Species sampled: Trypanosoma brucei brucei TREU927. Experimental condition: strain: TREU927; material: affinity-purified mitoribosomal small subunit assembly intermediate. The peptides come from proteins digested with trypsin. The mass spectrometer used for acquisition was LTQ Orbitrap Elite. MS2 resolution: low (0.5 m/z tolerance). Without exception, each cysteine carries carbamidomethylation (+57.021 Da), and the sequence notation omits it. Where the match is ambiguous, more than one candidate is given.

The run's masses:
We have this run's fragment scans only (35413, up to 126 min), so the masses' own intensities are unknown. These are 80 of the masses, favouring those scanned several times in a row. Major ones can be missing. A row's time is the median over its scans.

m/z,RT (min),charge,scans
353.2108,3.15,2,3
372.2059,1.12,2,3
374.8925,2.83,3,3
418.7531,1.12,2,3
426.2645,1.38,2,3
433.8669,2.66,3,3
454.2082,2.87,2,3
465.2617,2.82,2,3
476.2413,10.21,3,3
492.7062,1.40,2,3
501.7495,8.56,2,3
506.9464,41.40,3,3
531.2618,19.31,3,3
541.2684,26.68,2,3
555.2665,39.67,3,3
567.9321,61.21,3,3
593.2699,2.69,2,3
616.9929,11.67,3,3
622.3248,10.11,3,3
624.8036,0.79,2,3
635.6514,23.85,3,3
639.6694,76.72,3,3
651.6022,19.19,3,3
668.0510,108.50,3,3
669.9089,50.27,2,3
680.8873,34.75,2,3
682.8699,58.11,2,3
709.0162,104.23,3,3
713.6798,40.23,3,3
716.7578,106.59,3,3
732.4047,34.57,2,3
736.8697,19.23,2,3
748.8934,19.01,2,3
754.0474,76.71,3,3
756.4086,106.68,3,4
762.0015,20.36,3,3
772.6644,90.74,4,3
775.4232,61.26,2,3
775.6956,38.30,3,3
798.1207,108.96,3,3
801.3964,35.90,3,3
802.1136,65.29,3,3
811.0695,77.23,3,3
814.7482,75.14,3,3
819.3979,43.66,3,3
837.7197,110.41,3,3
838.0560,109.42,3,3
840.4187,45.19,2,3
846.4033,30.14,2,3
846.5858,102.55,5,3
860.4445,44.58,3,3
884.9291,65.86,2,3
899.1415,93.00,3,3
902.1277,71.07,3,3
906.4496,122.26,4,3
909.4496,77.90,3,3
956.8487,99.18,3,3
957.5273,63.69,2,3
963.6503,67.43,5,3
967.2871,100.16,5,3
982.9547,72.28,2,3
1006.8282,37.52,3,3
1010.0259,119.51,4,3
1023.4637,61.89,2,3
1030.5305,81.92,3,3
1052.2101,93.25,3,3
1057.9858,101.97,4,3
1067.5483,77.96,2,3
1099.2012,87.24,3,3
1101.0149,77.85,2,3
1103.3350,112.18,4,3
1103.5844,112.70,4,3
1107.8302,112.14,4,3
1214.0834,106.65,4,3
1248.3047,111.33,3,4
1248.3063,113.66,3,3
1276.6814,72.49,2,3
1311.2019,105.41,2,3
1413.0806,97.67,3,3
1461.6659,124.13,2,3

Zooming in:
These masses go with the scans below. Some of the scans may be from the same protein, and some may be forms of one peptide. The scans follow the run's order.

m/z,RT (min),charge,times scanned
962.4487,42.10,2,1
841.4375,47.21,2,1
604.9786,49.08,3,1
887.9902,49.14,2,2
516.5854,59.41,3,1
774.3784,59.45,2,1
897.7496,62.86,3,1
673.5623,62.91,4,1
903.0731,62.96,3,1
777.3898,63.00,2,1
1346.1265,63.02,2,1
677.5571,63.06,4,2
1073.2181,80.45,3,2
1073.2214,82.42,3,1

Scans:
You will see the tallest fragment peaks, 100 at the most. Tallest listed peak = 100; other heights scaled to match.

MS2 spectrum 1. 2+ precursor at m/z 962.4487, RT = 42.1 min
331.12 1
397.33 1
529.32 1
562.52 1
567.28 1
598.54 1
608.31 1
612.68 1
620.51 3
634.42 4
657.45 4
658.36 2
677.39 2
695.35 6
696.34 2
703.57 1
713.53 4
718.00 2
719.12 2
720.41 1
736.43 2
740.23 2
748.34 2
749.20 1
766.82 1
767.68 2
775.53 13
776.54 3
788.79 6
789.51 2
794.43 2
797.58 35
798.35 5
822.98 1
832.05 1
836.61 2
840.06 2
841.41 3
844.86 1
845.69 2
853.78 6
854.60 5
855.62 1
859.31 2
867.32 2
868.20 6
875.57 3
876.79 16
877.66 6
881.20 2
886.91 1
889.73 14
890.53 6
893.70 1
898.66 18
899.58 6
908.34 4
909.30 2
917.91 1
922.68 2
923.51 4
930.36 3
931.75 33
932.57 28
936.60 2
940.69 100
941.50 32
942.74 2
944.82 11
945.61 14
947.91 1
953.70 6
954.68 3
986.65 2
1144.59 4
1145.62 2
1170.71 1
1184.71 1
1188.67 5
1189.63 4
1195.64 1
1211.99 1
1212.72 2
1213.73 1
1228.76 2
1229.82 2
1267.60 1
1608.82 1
Suggested sequence: CGINYQPPTVVPGGDLAK + a calcium ion in place of two protons (+37.947 Da) (site open) (confidence 90%)
Protein: Tubulin alpha chain (TB927.1.2340, Q4GYY5)
What each peak is: 695.35: y7, 1188.67: y12, 797.58: y15 2+, 930.36: b8, 1229.82: b11, 875.57: y9-H2O, 719.12: b6-NH3, 1212.72: b11-NH3, 953.70: precursor-H2O 2+, 696.34: y7 isotope, 1189.63: y12 isotope, 1213.73: b11-NH3 isotope

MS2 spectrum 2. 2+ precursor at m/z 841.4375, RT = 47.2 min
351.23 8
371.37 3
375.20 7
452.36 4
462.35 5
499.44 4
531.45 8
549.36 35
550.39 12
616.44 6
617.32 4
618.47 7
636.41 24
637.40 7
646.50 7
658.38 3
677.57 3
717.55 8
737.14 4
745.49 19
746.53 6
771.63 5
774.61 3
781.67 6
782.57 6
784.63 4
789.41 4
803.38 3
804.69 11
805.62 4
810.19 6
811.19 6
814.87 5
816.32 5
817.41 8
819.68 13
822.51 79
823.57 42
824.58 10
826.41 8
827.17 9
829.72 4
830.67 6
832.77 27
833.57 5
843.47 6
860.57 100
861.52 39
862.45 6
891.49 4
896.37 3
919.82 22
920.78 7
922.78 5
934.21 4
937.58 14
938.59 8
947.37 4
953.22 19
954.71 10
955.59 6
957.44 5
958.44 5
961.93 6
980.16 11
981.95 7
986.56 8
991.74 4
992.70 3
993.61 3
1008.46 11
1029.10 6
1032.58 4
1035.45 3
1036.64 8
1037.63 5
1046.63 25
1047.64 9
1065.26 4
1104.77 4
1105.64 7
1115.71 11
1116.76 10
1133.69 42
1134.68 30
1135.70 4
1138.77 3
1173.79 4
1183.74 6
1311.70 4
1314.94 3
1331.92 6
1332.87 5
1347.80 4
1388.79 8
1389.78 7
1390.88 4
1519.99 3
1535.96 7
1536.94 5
Suggested sequence: RTIQFVDWSPTGFK (confidence 99%)
Protein: Tubulin alpha chain (TB927.1.2340, Q4GYY5)
What each peak is: 351.23: y3, 452.36: y4, 549.36: y5, 636.41: y6, 822.51: y7, 937.58: y8, 1036.64: y9, 1183.74: y10, 1311.70: y11, 371.37: b3, 499.44: b4, 646.50: b5, 745.49: b6, 860.57: b7, 1046.63: b8, 1133.69: b9, 1388.79: b12, 1535.96: b13, 531.45: y5-H2O, 843.47: b7-NH3, 1115.71: b9-H2O, 717.55: a6, 1105.64: a9, 832.77: precursor-H2O 2+, 550.39: y5 isotope, 637.40: y6 isotope, 746.53: b6 isotope, 823.57: y7 isotope, 861.52: b7 isotope, 938.59: y8 isotope, 1037.63: y9 isotope, 1047.64: b8 isotope, 1134.68: b9 isotope, 1389.78: b12 isotope, 1536.94: b13 isotope

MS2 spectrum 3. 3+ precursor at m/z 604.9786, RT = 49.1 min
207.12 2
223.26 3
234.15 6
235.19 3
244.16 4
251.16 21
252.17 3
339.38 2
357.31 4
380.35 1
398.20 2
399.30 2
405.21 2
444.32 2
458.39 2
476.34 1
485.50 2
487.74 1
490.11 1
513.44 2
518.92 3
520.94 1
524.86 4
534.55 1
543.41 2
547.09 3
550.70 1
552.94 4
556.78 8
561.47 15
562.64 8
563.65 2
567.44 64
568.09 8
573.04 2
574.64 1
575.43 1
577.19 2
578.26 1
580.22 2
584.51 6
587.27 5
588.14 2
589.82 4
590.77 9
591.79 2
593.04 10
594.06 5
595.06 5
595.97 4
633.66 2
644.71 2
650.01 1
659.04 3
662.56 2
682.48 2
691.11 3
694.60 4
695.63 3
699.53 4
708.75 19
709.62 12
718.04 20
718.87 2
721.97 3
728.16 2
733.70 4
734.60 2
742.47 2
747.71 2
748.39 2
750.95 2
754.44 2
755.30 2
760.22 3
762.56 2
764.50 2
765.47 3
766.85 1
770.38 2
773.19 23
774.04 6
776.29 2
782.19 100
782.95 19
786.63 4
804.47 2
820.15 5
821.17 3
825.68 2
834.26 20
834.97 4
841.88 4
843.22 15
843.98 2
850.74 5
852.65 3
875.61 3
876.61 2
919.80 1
Suggested sequence: no confident match

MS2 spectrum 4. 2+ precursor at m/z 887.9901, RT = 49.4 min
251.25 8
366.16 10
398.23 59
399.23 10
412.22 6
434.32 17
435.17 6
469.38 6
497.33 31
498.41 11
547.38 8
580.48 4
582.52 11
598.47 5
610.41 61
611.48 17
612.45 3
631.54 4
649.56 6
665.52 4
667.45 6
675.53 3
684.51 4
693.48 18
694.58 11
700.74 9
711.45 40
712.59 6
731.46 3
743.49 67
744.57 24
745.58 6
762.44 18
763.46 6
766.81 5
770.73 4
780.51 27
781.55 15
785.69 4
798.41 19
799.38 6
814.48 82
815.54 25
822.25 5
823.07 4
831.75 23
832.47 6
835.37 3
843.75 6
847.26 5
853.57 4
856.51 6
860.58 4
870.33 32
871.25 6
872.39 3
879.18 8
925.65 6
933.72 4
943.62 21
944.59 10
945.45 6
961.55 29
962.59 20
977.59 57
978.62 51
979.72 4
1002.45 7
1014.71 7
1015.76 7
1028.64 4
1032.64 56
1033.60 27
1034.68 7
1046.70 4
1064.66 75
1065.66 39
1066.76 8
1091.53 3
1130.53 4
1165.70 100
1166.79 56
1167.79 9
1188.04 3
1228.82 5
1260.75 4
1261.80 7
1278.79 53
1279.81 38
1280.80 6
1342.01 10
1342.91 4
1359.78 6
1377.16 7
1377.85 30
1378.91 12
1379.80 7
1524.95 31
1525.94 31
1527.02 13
Suggested sequence: IHFVLTSYAPVISAEK (confidence 99%)
Protein: Tubulin alpha chain (TB927.1.2340, Q4GYY5)
What each peak is: 434.32: y4, 547.38: y5, 743.49: y7, 814.48: y8, 977.59: y9, 1064.66: y10, 1165.70: y11, 1278.79: y12, 1377.85: y13, 1524.95: y14, 831.75: y15 2+, 251.25: b2, 398.23: b3, 497.33: b4, 610.41: b5, 711.45: b6, 798.41: b7, 961.55: b8, 1032.64: b9, 1228.82: b11, 1046.70: y10-H2O, 1260.75: y12-H2O, 1261.80: y12-NH3, 1359.78: y13-H2O, 693.48: b6-H2O, 780.51: b7-H2O, 943.62: b8-H2O, 1014.71: b9-H2O, 469.38: a4, 582.52: a5, 879.18: precursor-H2O 2+, 399.23: b3 isotope, 435.17: y4 isotope, 498.41: b4 isotope, 611.48: b5 isotope, 712.59: b6 isotope, 744.57: y7 isotope, 781.55: b7-H2O isotope, 799.38: b7 isotope, 815.54: y8 isotope, 944.59: b8-H2O isotope, 962.59: b8 isotope, 1033.60: b9 isotope, 1065.66: y10 isotope, 1166.79: y11 isotope, 1279.81: y12 isotope, 1378.91: y13 isotope, 1525.94: y14 isotope

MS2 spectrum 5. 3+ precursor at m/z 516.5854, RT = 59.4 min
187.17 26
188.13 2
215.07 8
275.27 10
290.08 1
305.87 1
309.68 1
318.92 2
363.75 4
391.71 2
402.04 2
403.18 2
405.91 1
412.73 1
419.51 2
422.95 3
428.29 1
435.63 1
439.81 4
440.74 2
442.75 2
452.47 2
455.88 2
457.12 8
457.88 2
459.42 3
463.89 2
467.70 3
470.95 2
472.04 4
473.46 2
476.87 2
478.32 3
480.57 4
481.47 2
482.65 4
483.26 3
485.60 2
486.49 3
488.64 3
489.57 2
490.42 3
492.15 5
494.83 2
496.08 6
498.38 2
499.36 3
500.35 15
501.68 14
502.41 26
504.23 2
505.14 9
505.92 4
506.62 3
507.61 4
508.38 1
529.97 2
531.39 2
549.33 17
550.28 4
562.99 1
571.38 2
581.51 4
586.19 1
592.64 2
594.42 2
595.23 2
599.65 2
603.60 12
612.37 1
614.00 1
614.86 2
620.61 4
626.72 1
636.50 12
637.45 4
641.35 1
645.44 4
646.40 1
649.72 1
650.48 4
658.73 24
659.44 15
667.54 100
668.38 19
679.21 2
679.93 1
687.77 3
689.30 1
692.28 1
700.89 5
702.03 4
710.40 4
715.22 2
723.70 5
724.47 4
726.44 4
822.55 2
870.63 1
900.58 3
Relative to scan 2, this peptide measures about 134.13 Da lighter. Recurring here: that scan's y5 and y6. Moved by the same mass: that scan's b7 to 726.44 (b6 here).
Suggested sequence: TIQFVDWSPTGFK, carrying a sodium ion in place of a proton (+21.982 Da) at an undetermined site (confidence 90%)
Protein: Tubulin alpha chain (TB927.1.2340, Q4GYY5)
What each peak is: 549.33: y5, 275.27: y5 2+, 636.50: y6, 529.97: y9 2+, 603.60: y10 2+, 667.54: y11 2+, 215.07: b2, 490.42: b4, 726.44: b6, 500.35: b8 2+, 571.38: b5-H2O, 187.17: a2, 658.73: y11-H2O 2+ or y11-NH3 2+, 550.28: y5 isotope, 637.45: y6 isotope

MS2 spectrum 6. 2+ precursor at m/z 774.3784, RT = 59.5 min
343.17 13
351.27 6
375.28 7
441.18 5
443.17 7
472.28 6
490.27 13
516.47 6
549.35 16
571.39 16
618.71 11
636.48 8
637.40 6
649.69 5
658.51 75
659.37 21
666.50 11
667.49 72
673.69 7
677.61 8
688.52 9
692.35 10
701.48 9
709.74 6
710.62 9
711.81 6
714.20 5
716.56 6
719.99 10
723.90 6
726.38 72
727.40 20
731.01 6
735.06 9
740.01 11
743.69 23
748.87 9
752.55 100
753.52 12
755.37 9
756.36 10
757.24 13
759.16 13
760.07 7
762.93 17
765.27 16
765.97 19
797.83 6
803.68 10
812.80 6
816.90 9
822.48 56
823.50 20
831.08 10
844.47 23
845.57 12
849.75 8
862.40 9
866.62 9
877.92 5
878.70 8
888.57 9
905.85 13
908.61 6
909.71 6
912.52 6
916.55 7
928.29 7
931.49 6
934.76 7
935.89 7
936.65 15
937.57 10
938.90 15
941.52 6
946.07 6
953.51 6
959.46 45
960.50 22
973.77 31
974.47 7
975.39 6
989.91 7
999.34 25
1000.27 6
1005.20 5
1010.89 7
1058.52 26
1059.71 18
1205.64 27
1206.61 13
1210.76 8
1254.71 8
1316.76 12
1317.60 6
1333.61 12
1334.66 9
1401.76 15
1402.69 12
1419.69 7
Same neutral mass as scan 5, in a different charge state and at about the same time. The peaks in common include scan 5's b4, b6, y5, y6 and y11 2+.
Suggested sequence: TIQFVDWSPTGFK and a sodium ion in place of a proton (+21.982 Da), position not fixed by the fragments (confidence 90%)
Protein: Tubulin alpha chain (TB927.1.2340, Q4GYY5)
What each peak is: 351.27: y3, 549.35: y5, 636.48: y6, 822.48: y7, 959.46: y8, 1058.52: y9, 1205.64: y10, 1333.61: y11, 667.49: y11 2+, 723.90: y12 2+, 343.17: b3, 490.27: b4, 726.38: b6, 912.52: b7, 1254.71: b11, 1401.76: b12, 941.52: y8-H2O, 658.51: y11-H2O 2+, 472.28: b4-H2O, 571.39: b5-H2O, 765.27: precursor-H2O 2+, 727.40: b6 isotope, 823.50: y7 isotope, 960.50: y8 isotope, 1059.71: y9 isotope, 1206.61: y10 isotope, 1334.66: y11 isotope, 1402.69: b12 isotope

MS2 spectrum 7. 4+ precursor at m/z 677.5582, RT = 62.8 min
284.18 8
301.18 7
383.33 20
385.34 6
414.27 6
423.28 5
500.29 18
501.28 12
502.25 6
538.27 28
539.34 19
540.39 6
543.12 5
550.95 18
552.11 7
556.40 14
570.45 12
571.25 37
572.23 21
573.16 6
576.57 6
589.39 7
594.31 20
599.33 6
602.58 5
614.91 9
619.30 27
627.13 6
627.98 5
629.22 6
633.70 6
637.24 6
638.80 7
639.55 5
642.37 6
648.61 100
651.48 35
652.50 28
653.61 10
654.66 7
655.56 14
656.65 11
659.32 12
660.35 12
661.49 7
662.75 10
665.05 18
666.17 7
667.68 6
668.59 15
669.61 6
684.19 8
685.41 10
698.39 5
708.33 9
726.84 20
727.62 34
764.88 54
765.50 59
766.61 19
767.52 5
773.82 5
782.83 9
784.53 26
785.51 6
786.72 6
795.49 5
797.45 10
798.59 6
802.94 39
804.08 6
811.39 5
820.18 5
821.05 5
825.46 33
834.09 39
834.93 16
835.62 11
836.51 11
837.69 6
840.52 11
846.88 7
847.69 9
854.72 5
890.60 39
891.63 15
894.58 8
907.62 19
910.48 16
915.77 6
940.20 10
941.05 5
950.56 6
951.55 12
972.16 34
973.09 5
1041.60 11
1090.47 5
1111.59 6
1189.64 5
Suggested sequence: not identified

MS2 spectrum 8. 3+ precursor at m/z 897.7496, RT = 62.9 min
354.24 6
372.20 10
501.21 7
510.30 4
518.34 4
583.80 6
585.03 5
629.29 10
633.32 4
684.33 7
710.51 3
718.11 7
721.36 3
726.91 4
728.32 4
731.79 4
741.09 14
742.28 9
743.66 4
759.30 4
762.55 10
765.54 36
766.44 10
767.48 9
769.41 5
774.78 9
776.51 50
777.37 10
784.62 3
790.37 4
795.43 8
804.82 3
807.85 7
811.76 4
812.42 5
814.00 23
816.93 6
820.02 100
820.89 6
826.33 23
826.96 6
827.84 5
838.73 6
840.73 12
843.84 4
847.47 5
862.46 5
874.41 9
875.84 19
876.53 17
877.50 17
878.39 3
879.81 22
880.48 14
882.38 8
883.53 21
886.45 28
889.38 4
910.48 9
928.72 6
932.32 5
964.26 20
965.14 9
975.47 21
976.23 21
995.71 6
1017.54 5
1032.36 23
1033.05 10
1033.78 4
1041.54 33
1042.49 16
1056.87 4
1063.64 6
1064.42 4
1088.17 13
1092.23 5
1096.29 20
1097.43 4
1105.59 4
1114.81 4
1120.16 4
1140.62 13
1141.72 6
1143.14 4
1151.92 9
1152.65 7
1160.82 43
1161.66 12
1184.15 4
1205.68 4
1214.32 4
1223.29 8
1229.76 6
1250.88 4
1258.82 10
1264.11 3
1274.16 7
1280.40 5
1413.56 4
Suggested sequence: AYHEQLSVSEISNAVFEPASMMTK with a sodium ion in place of a proton (+21.982 Da); the site is not settled (confidence 90%)
Protein: Tubulin alpha chain (TB927.1.2340, Q4GYY5)
What each peak is: 510.30: y4, 765.54: y7, 1041.54: y9, 1140.62: y10, 882.38: y16 2+, 975.47: y18 2+, 1032.36: y19 2+, 1096.29: y20 2+, 1160.82: y21 2+, 820.02: y22 3+, 372.20: b3, 501.21: b4, 629.29: b5, 741.09: b13 2+, 776.51: b14 2+, 826.33: b15 2+, 964.26: b17 2+, 876.53: y8-H2O, 354.24: b3-H2O, 812.42: b7-NH3, 910.48: b8-H2O, 766.44: y7 isotope, 1042.49: y9 isotope, 1141.72: y10 isotope

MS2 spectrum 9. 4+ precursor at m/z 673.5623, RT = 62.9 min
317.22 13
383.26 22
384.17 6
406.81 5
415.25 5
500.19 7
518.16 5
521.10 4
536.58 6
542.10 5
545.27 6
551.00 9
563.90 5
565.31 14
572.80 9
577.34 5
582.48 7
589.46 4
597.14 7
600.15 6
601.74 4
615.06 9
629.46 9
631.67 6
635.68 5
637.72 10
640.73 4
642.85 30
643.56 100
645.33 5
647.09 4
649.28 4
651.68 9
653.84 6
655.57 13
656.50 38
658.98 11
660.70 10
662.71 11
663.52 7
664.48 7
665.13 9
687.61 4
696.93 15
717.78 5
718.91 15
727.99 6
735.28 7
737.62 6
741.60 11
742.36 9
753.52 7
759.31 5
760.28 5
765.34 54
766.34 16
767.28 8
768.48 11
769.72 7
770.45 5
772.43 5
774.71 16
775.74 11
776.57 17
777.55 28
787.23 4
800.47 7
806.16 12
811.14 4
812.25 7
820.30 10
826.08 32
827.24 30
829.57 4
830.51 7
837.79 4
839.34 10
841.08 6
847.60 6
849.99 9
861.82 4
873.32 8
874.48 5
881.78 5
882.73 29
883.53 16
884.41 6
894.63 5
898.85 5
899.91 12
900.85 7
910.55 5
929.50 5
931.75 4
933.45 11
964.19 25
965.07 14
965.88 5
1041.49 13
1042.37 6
Suggested sequence: unidentified

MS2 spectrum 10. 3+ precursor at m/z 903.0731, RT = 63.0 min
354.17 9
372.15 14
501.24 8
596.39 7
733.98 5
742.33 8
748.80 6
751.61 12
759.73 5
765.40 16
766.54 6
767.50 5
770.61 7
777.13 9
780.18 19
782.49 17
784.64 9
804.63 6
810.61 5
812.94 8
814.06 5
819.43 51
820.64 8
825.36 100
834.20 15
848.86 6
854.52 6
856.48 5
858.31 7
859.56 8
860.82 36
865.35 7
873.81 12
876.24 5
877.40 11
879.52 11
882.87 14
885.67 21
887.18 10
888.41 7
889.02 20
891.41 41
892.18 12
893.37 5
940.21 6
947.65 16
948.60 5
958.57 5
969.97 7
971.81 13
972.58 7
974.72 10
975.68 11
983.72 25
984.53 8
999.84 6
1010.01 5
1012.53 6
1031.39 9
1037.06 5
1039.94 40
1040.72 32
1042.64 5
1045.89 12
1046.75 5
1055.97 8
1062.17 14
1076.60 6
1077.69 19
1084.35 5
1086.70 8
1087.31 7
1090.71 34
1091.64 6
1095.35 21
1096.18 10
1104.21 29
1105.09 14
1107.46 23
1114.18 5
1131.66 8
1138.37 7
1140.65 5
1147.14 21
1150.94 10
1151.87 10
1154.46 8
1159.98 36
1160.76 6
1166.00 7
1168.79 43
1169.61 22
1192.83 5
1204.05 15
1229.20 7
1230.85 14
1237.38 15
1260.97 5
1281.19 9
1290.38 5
Suggested sequence: no confident match

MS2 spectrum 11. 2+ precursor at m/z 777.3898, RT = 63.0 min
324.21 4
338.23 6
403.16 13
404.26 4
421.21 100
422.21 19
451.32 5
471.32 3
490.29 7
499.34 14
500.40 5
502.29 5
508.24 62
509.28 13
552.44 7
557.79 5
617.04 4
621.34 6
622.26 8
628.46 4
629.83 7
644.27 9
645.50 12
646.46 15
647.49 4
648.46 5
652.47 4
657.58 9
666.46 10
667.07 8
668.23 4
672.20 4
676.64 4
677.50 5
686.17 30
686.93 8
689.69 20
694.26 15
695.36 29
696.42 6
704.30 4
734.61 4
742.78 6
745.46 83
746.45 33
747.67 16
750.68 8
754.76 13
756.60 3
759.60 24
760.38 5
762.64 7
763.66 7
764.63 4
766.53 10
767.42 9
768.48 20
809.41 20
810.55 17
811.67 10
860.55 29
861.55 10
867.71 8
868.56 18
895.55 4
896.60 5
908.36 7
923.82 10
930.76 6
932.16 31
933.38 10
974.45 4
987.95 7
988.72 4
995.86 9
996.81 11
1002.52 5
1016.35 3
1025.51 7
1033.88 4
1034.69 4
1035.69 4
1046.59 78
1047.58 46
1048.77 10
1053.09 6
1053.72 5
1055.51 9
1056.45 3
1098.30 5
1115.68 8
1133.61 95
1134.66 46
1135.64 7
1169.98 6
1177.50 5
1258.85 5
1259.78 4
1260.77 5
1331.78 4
Compared with scan 2, this peptide measures about 128.10 Da lighter. The peaks in common include scan 2's b4, b5, b6, b7, b8 and b9. Moved by the same mass: scan 2's y4 to 324.21 (y3 here), y5 to 421.21 (y4 here), y6 to 508.24 (y5 here), y7 to 694.26 (y6 here), y8 to 809.41 (y7 here).
Suggested sequence: RTIQFVDWSPTGF (confidence 99%)
Protein: Tubulin alpha chain (TB927.1.2340, Q4GYY5)
What each peak is: 324.21: y3, 421.21: y4, 508.24: y5, 694.26: y6, 809.41: y7, 908.36: y8, 1055.51: y9, 499.34: b4, 646.46: b5, 745.46: b6, 860.55: b7, 1046.59: b8, 1133.61: b9, 1331.78: b11, 666.46: b11 2+, 403.16: y4-H2O, 490.29: y5-H2O, 628.46: b5-H2O, 1115.68: b9-H2O, 471.32: a4, 768.48: precursor-H2O 2+, 422.21: y4 isotope, 500.40: b4 isotope, 509.28: y5 isotope, 647.49: b5 isotope, 746.45: b6 isotope, 861.55: b7 isotope, 1047.58: b8 isotope, 1056.45: y9 isotope, 1134.66: b9 isotope

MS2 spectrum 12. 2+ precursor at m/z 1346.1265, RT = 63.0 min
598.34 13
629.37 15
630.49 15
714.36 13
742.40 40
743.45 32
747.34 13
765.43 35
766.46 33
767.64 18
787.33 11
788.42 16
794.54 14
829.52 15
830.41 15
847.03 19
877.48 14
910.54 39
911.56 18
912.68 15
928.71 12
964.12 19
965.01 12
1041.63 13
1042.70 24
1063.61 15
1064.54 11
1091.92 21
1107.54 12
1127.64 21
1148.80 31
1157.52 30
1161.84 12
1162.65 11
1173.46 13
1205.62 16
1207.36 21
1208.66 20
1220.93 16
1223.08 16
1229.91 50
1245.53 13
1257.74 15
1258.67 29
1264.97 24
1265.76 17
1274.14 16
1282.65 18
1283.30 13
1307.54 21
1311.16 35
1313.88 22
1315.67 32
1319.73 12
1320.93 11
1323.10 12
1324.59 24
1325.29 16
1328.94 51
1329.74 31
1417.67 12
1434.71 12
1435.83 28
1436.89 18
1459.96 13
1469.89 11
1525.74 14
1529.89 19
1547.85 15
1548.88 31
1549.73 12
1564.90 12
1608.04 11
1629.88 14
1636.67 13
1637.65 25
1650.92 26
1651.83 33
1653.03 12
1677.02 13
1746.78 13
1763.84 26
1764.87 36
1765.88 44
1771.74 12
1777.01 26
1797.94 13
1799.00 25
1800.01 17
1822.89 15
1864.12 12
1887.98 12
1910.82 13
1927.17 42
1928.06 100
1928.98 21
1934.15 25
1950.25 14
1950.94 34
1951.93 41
Suggested sequence: no peptide assigned

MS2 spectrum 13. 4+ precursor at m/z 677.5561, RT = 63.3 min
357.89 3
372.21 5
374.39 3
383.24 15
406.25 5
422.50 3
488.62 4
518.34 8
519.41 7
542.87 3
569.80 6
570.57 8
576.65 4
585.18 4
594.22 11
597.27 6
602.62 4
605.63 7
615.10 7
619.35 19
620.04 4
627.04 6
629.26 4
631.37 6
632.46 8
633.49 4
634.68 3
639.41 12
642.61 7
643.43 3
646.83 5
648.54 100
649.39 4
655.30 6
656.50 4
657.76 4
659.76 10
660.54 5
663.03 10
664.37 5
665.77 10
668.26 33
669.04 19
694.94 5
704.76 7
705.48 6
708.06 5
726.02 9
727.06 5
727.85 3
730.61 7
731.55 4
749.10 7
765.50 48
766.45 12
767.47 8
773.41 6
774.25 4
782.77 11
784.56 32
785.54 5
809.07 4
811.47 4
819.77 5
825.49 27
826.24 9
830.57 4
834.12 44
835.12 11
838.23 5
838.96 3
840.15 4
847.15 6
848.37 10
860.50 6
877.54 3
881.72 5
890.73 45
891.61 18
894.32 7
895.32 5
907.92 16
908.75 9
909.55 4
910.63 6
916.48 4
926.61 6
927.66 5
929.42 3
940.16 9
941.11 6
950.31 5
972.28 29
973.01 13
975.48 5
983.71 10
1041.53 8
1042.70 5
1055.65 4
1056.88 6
Relative to scan 8, this peptide measures about 15.97 Da heavier. The peaks in common include that scan's b3, b5, y7 and y9. Moved by the same mass, divided by the ion's charge: scan 8's b14 2+ to 784.56, b15 2+ to 834.12, b17 2+ to 972.28, y16 2+ to 890.73, y18 2+ to 983.71.
Suggested sequence: AYHEQLSVSEISNAVFEPASMMTK and a calcium ion in place of two protons (+37.947 Da), position not fixed by the fragments (confidence 90%)
Protein: Tubulin alpha chain (TB927.1.2340, Q4GYY5)
What each peak is: 597.27: y5, 668.26: y6, 765.50: y7, 383.24: y7 2+, 894.32: y8, 1041.53: y9, 890.73: y16 2+, 940.16: y17 2+, 983.71: y18 2+, 372.21: b3, 629.26: b5, 648.54: b11 2+, 784.56: b14 2+, 834.12: b15 2+, 972.28: b17 2+, 766.45: y7 isotope, 895.32: y8 isotope, 1042.70: y9 isotope

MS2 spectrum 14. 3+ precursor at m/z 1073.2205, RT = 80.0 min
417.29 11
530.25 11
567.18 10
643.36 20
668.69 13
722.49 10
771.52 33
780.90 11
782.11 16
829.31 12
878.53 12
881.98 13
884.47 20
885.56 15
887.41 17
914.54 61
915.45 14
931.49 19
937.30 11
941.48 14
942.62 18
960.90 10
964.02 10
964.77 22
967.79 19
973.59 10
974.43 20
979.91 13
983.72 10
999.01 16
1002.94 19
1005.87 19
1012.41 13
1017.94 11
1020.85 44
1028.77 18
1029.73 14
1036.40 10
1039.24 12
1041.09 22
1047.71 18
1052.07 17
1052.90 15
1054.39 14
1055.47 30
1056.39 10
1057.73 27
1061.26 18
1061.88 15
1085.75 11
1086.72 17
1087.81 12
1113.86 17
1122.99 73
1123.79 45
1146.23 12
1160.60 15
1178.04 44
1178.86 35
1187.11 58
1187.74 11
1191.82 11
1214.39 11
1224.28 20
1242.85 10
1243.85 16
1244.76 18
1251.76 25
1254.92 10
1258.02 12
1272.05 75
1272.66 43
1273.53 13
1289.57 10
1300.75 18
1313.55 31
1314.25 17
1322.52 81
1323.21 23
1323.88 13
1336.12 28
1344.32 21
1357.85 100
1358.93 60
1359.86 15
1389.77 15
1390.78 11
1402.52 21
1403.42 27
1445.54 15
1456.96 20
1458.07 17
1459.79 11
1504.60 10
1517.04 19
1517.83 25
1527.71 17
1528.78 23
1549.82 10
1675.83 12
Suggested sequence: LADNCTGLQGFLVYHAVGGGTGSGLGALLLER at M+1 (confidence 40%) or LADN(+0.98)CTGLQGFLVYHAVGGGTGSGLGALLLER (confidence 30%) or LADNCTGLQ(+0.98)GFLVYHAVGGGTGSGLGALLLER (confidence 10%)
Protein: Tubulin alpha chain (TB927.1.2340, Q4GYY5), if the peptide is right
What each peak is, assuming the first: 417.29: y3, 530.25: y4, 771.52: y7, 884.47: y8, 941.48: y9, 1028.77: y10, 1085.75: y11, 1243.85: y13, 1300.75: y14, 1357.85: y15, 1456.96: y16, 914.54: y19 2+, 964.02: y20 2+, 1020.85: y21 2+, 1122.99: y23 2+, 1187.11: y24 2+, 1272.05: y26 2+, 1322.52: y27 2+, 1402.52: y28 2+, 1517.04: y30 2+, 973.59: b9, 1389.77: b13, 1344.32: b28 2+, 1160.60: b11-NH3, 1272.66: b12-H2O, 643.36: y5 or y20 3+, 1029.73: y10 isotope, 1273.53: b12-H2O isotope, 1358.93: y15 isotope, 1390.78: b13 isotope, 1458.07: y16 isotope

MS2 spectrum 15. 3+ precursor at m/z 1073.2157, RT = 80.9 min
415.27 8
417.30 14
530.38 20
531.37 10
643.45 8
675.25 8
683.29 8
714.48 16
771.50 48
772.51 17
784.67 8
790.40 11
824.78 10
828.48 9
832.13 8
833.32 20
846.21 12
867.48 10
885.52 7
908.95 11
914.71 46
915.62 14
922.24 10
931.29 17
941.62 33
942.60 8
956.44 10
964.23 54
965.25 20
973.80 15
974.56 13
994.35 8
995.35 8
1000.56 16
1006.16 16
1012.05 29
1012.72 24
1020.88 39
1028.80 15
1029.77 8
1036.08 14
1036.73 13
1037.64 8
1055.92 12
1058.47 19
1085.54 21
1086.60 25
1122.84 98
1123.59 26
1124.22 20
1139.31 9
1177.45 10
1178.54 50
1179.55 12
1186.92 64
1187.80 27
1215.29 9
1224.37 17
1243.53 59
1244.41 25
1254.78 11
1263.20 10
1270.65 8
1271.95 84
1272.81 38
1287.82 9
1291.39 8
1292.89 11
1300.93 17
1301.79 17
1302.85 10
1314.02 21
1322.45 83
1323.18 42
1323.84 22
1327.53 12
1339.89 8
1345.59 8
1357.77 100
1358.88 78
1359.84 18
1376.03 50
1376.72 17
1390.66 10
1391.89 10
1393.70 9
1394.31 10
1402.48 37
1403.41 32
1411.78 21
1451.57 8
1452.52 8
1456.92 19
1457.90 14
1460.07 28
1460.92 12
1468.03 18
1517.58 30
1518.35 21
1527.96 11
Suggested sequence: LADN(+0.98)CTGLQGFLVYHAVGGGTGSGLGALLLER (confidence 70%) or LADNCTGLQ(+0.98)GFLVYHAVGGGTGSGLGALLLER (confidence 15%)
These differ only in where the modification sits.
Protein: Tubulin alpha chain (TB927.1.2340, Q4GYY5)
What each peak is, assuming the first: 417.30: y3, 530.38: y4, 643.45: y5, 714.48: y6, 771.50: y7, 941.62: y9, 1357.77: y15, 1456.92: y16, 1527.96: y17, 833.32: y18 2+, 914.71: y19 2+, 964.23: y20 2+, 1020.88: y21 2+, 1122.84: y23 2+, 1186.92: y24 2+, 1271.95: y26 2+, 1322.45: y27 2+, 1402.48: y28 2+, 1460.07: y29 2+, 1517.58: y30 2+, 415.27: b4, 1178.54: b11, 1390.66: b13, 931.29: b17 2+, 1139.31: b23 2+, 1224.37: b25 2+, 1339.89: y15-H2O, 956.44: b9-H2O, 1215.29: b25-H2O 2+, 1243.53: y25 2+ or y13, 772.51: y7 isotope, 942.60: y9 isotope, 1179.55: b11 isotope, 1358.88: y15 isotope

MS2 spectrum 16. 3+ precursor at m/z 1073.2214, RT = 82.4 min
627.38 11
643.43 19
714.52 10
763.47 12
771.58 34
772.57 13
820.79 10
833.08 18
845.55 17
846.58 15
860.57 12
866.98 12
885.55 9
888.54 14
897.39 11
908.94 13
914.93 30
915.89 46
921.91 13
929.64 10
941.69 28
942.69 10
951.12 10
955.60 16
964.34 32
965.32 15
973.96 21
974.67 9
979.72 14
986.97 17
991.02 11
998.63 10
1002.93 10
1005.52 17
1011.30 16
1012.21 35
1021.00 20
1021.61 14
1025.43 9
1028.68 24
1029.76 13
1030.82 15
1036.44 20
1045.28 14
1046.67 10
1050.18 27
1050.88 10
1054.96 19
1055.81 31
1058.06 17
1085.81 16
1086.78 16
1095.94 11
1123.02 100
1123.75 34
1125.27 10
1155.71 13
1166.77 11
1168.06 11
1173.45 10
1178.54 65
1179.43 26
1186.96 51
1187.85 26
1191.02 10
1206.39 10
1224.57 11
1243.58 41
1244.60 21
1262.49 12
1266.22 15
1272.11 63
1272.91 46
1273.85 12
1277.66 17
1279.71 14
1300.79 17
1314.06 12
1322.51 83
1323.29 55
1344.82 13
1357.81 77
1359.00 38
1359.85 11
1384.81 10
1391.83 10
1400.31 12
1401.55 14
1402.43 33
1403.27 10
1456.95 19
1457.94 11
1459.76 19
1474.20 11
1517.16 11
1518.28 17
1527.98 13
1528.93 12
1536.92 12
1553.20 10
Suggested sequence: LADN(+0.98)CTGLQGFLVYHAVGGGTGSGLGALLLER (confidence 25%) or LADNCTGLQ(+0.98)GFLVYHAVGGGTGSGLGALLLER (confidence 20%)
These differ only in where the modification sits.
Protein: Tubulin alpha chain (TB927.1.2340, Q4GYY5), if the peptide is right
What each peak is, assuming the first: 643.43: y5, 714.52: y6, 771.58: y7, 941.69: y9, 1028.68: y10, 1085.81: y11, 1300.79: y14, 1357.81: y15, 1456.95: y16, 1527.98: y17, 833.08: y18 2+, 964.34: y20 2+, 1123.02: y23 2+, 1272.11: y26 2+, 1322.51: y27 2+, 1402.43: y28 2+, 1459.76: y29 2+, 1012.21: y30 3+, 1178.54: b11, 1344.82: b28 2+, 1401.55: b29 2+, 1186.96: y24 2+ or y12, 1243.58: y13 or y25 2+, 772.57: y7 isotope, 942.69: y9 isotope, 1029.76: y10 isotope, 1179.43: b11 isotope, 1359.00: y15 isotope, 1528.93: y17 isotope

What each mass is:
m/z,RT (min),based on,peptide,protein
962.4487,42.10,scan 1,CGINYQPPTVVPGGDLAK with a calcium ion in place of two protons (+37.947 Da); the site is not settled,Tubulin alpha chain (Q4GYY5)
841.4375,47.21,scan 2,RTIQFVDWSPTGFK,Tubulin alpha chain (Q4GYY5)
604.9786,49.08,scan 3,unlabelled,-
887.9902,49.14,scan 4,IHFVLTSYAPVISAEK,Tubulin alpha chain (Q4GYY5)
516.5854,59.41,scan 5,"TIQFVDWSPTGFK and a sodium ion in place of a proton (+21.982 Da), position not fixed by the fragments",Tubulin alpha chain (Q4GYY5)
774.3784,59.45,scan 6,"TIQFVDWSPTGFK and a sodium ion in place of a proton (+21.982 Da), position not fixed by the fragments",Tubulin alpha chain (Q4GYY5)
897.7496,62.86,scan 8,"AYHEQLSVSEISNAVFEPASMMTK and a sodium ion in place of a proton (+21.982 Da), position not fixed by the fragments",Tubulin alpha chain (Q4GYY5)
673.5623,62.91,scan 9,unlabelled,-
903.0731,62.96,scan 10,unlabelled,-
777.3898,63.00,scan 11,RTIQFVDWSPTGF,Tubulin alpha chain (Q4GYY5)
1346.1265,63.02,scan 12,unlabelled,-
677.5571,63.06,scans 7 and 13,"AYHEQLSVSEISNAVFEPASMMTK plus a calcium ion in place of two protons (+37.947 Da), site not determined",Tubulin alpha chain (Q4GYY5)
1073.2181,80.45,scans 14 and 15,LADN(+0.98)CTGLQGFLVYHAVGGGTGSGLGALLLER (site uncertain),Tubulin alpha chain (Q4GYY5)
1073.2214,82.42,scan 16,LADN(+0.98)CTGLQGFLVYHAVGGGTGSGLGALLLER (only a guess),"Tubulin alpha chain (Q4GYY5), if the peptide is right"

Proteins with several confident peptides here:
- Scans 1, 2, 4, 5, 6, 8, 11, 13 and 15: 7 peptides of Tubulin alpha chain (TB927.1.2340, Q4GYY5). These scans cover residues 125-156, 265-304 and 339-370 of its 451 residues. Scans 14 and 16 may belong here too.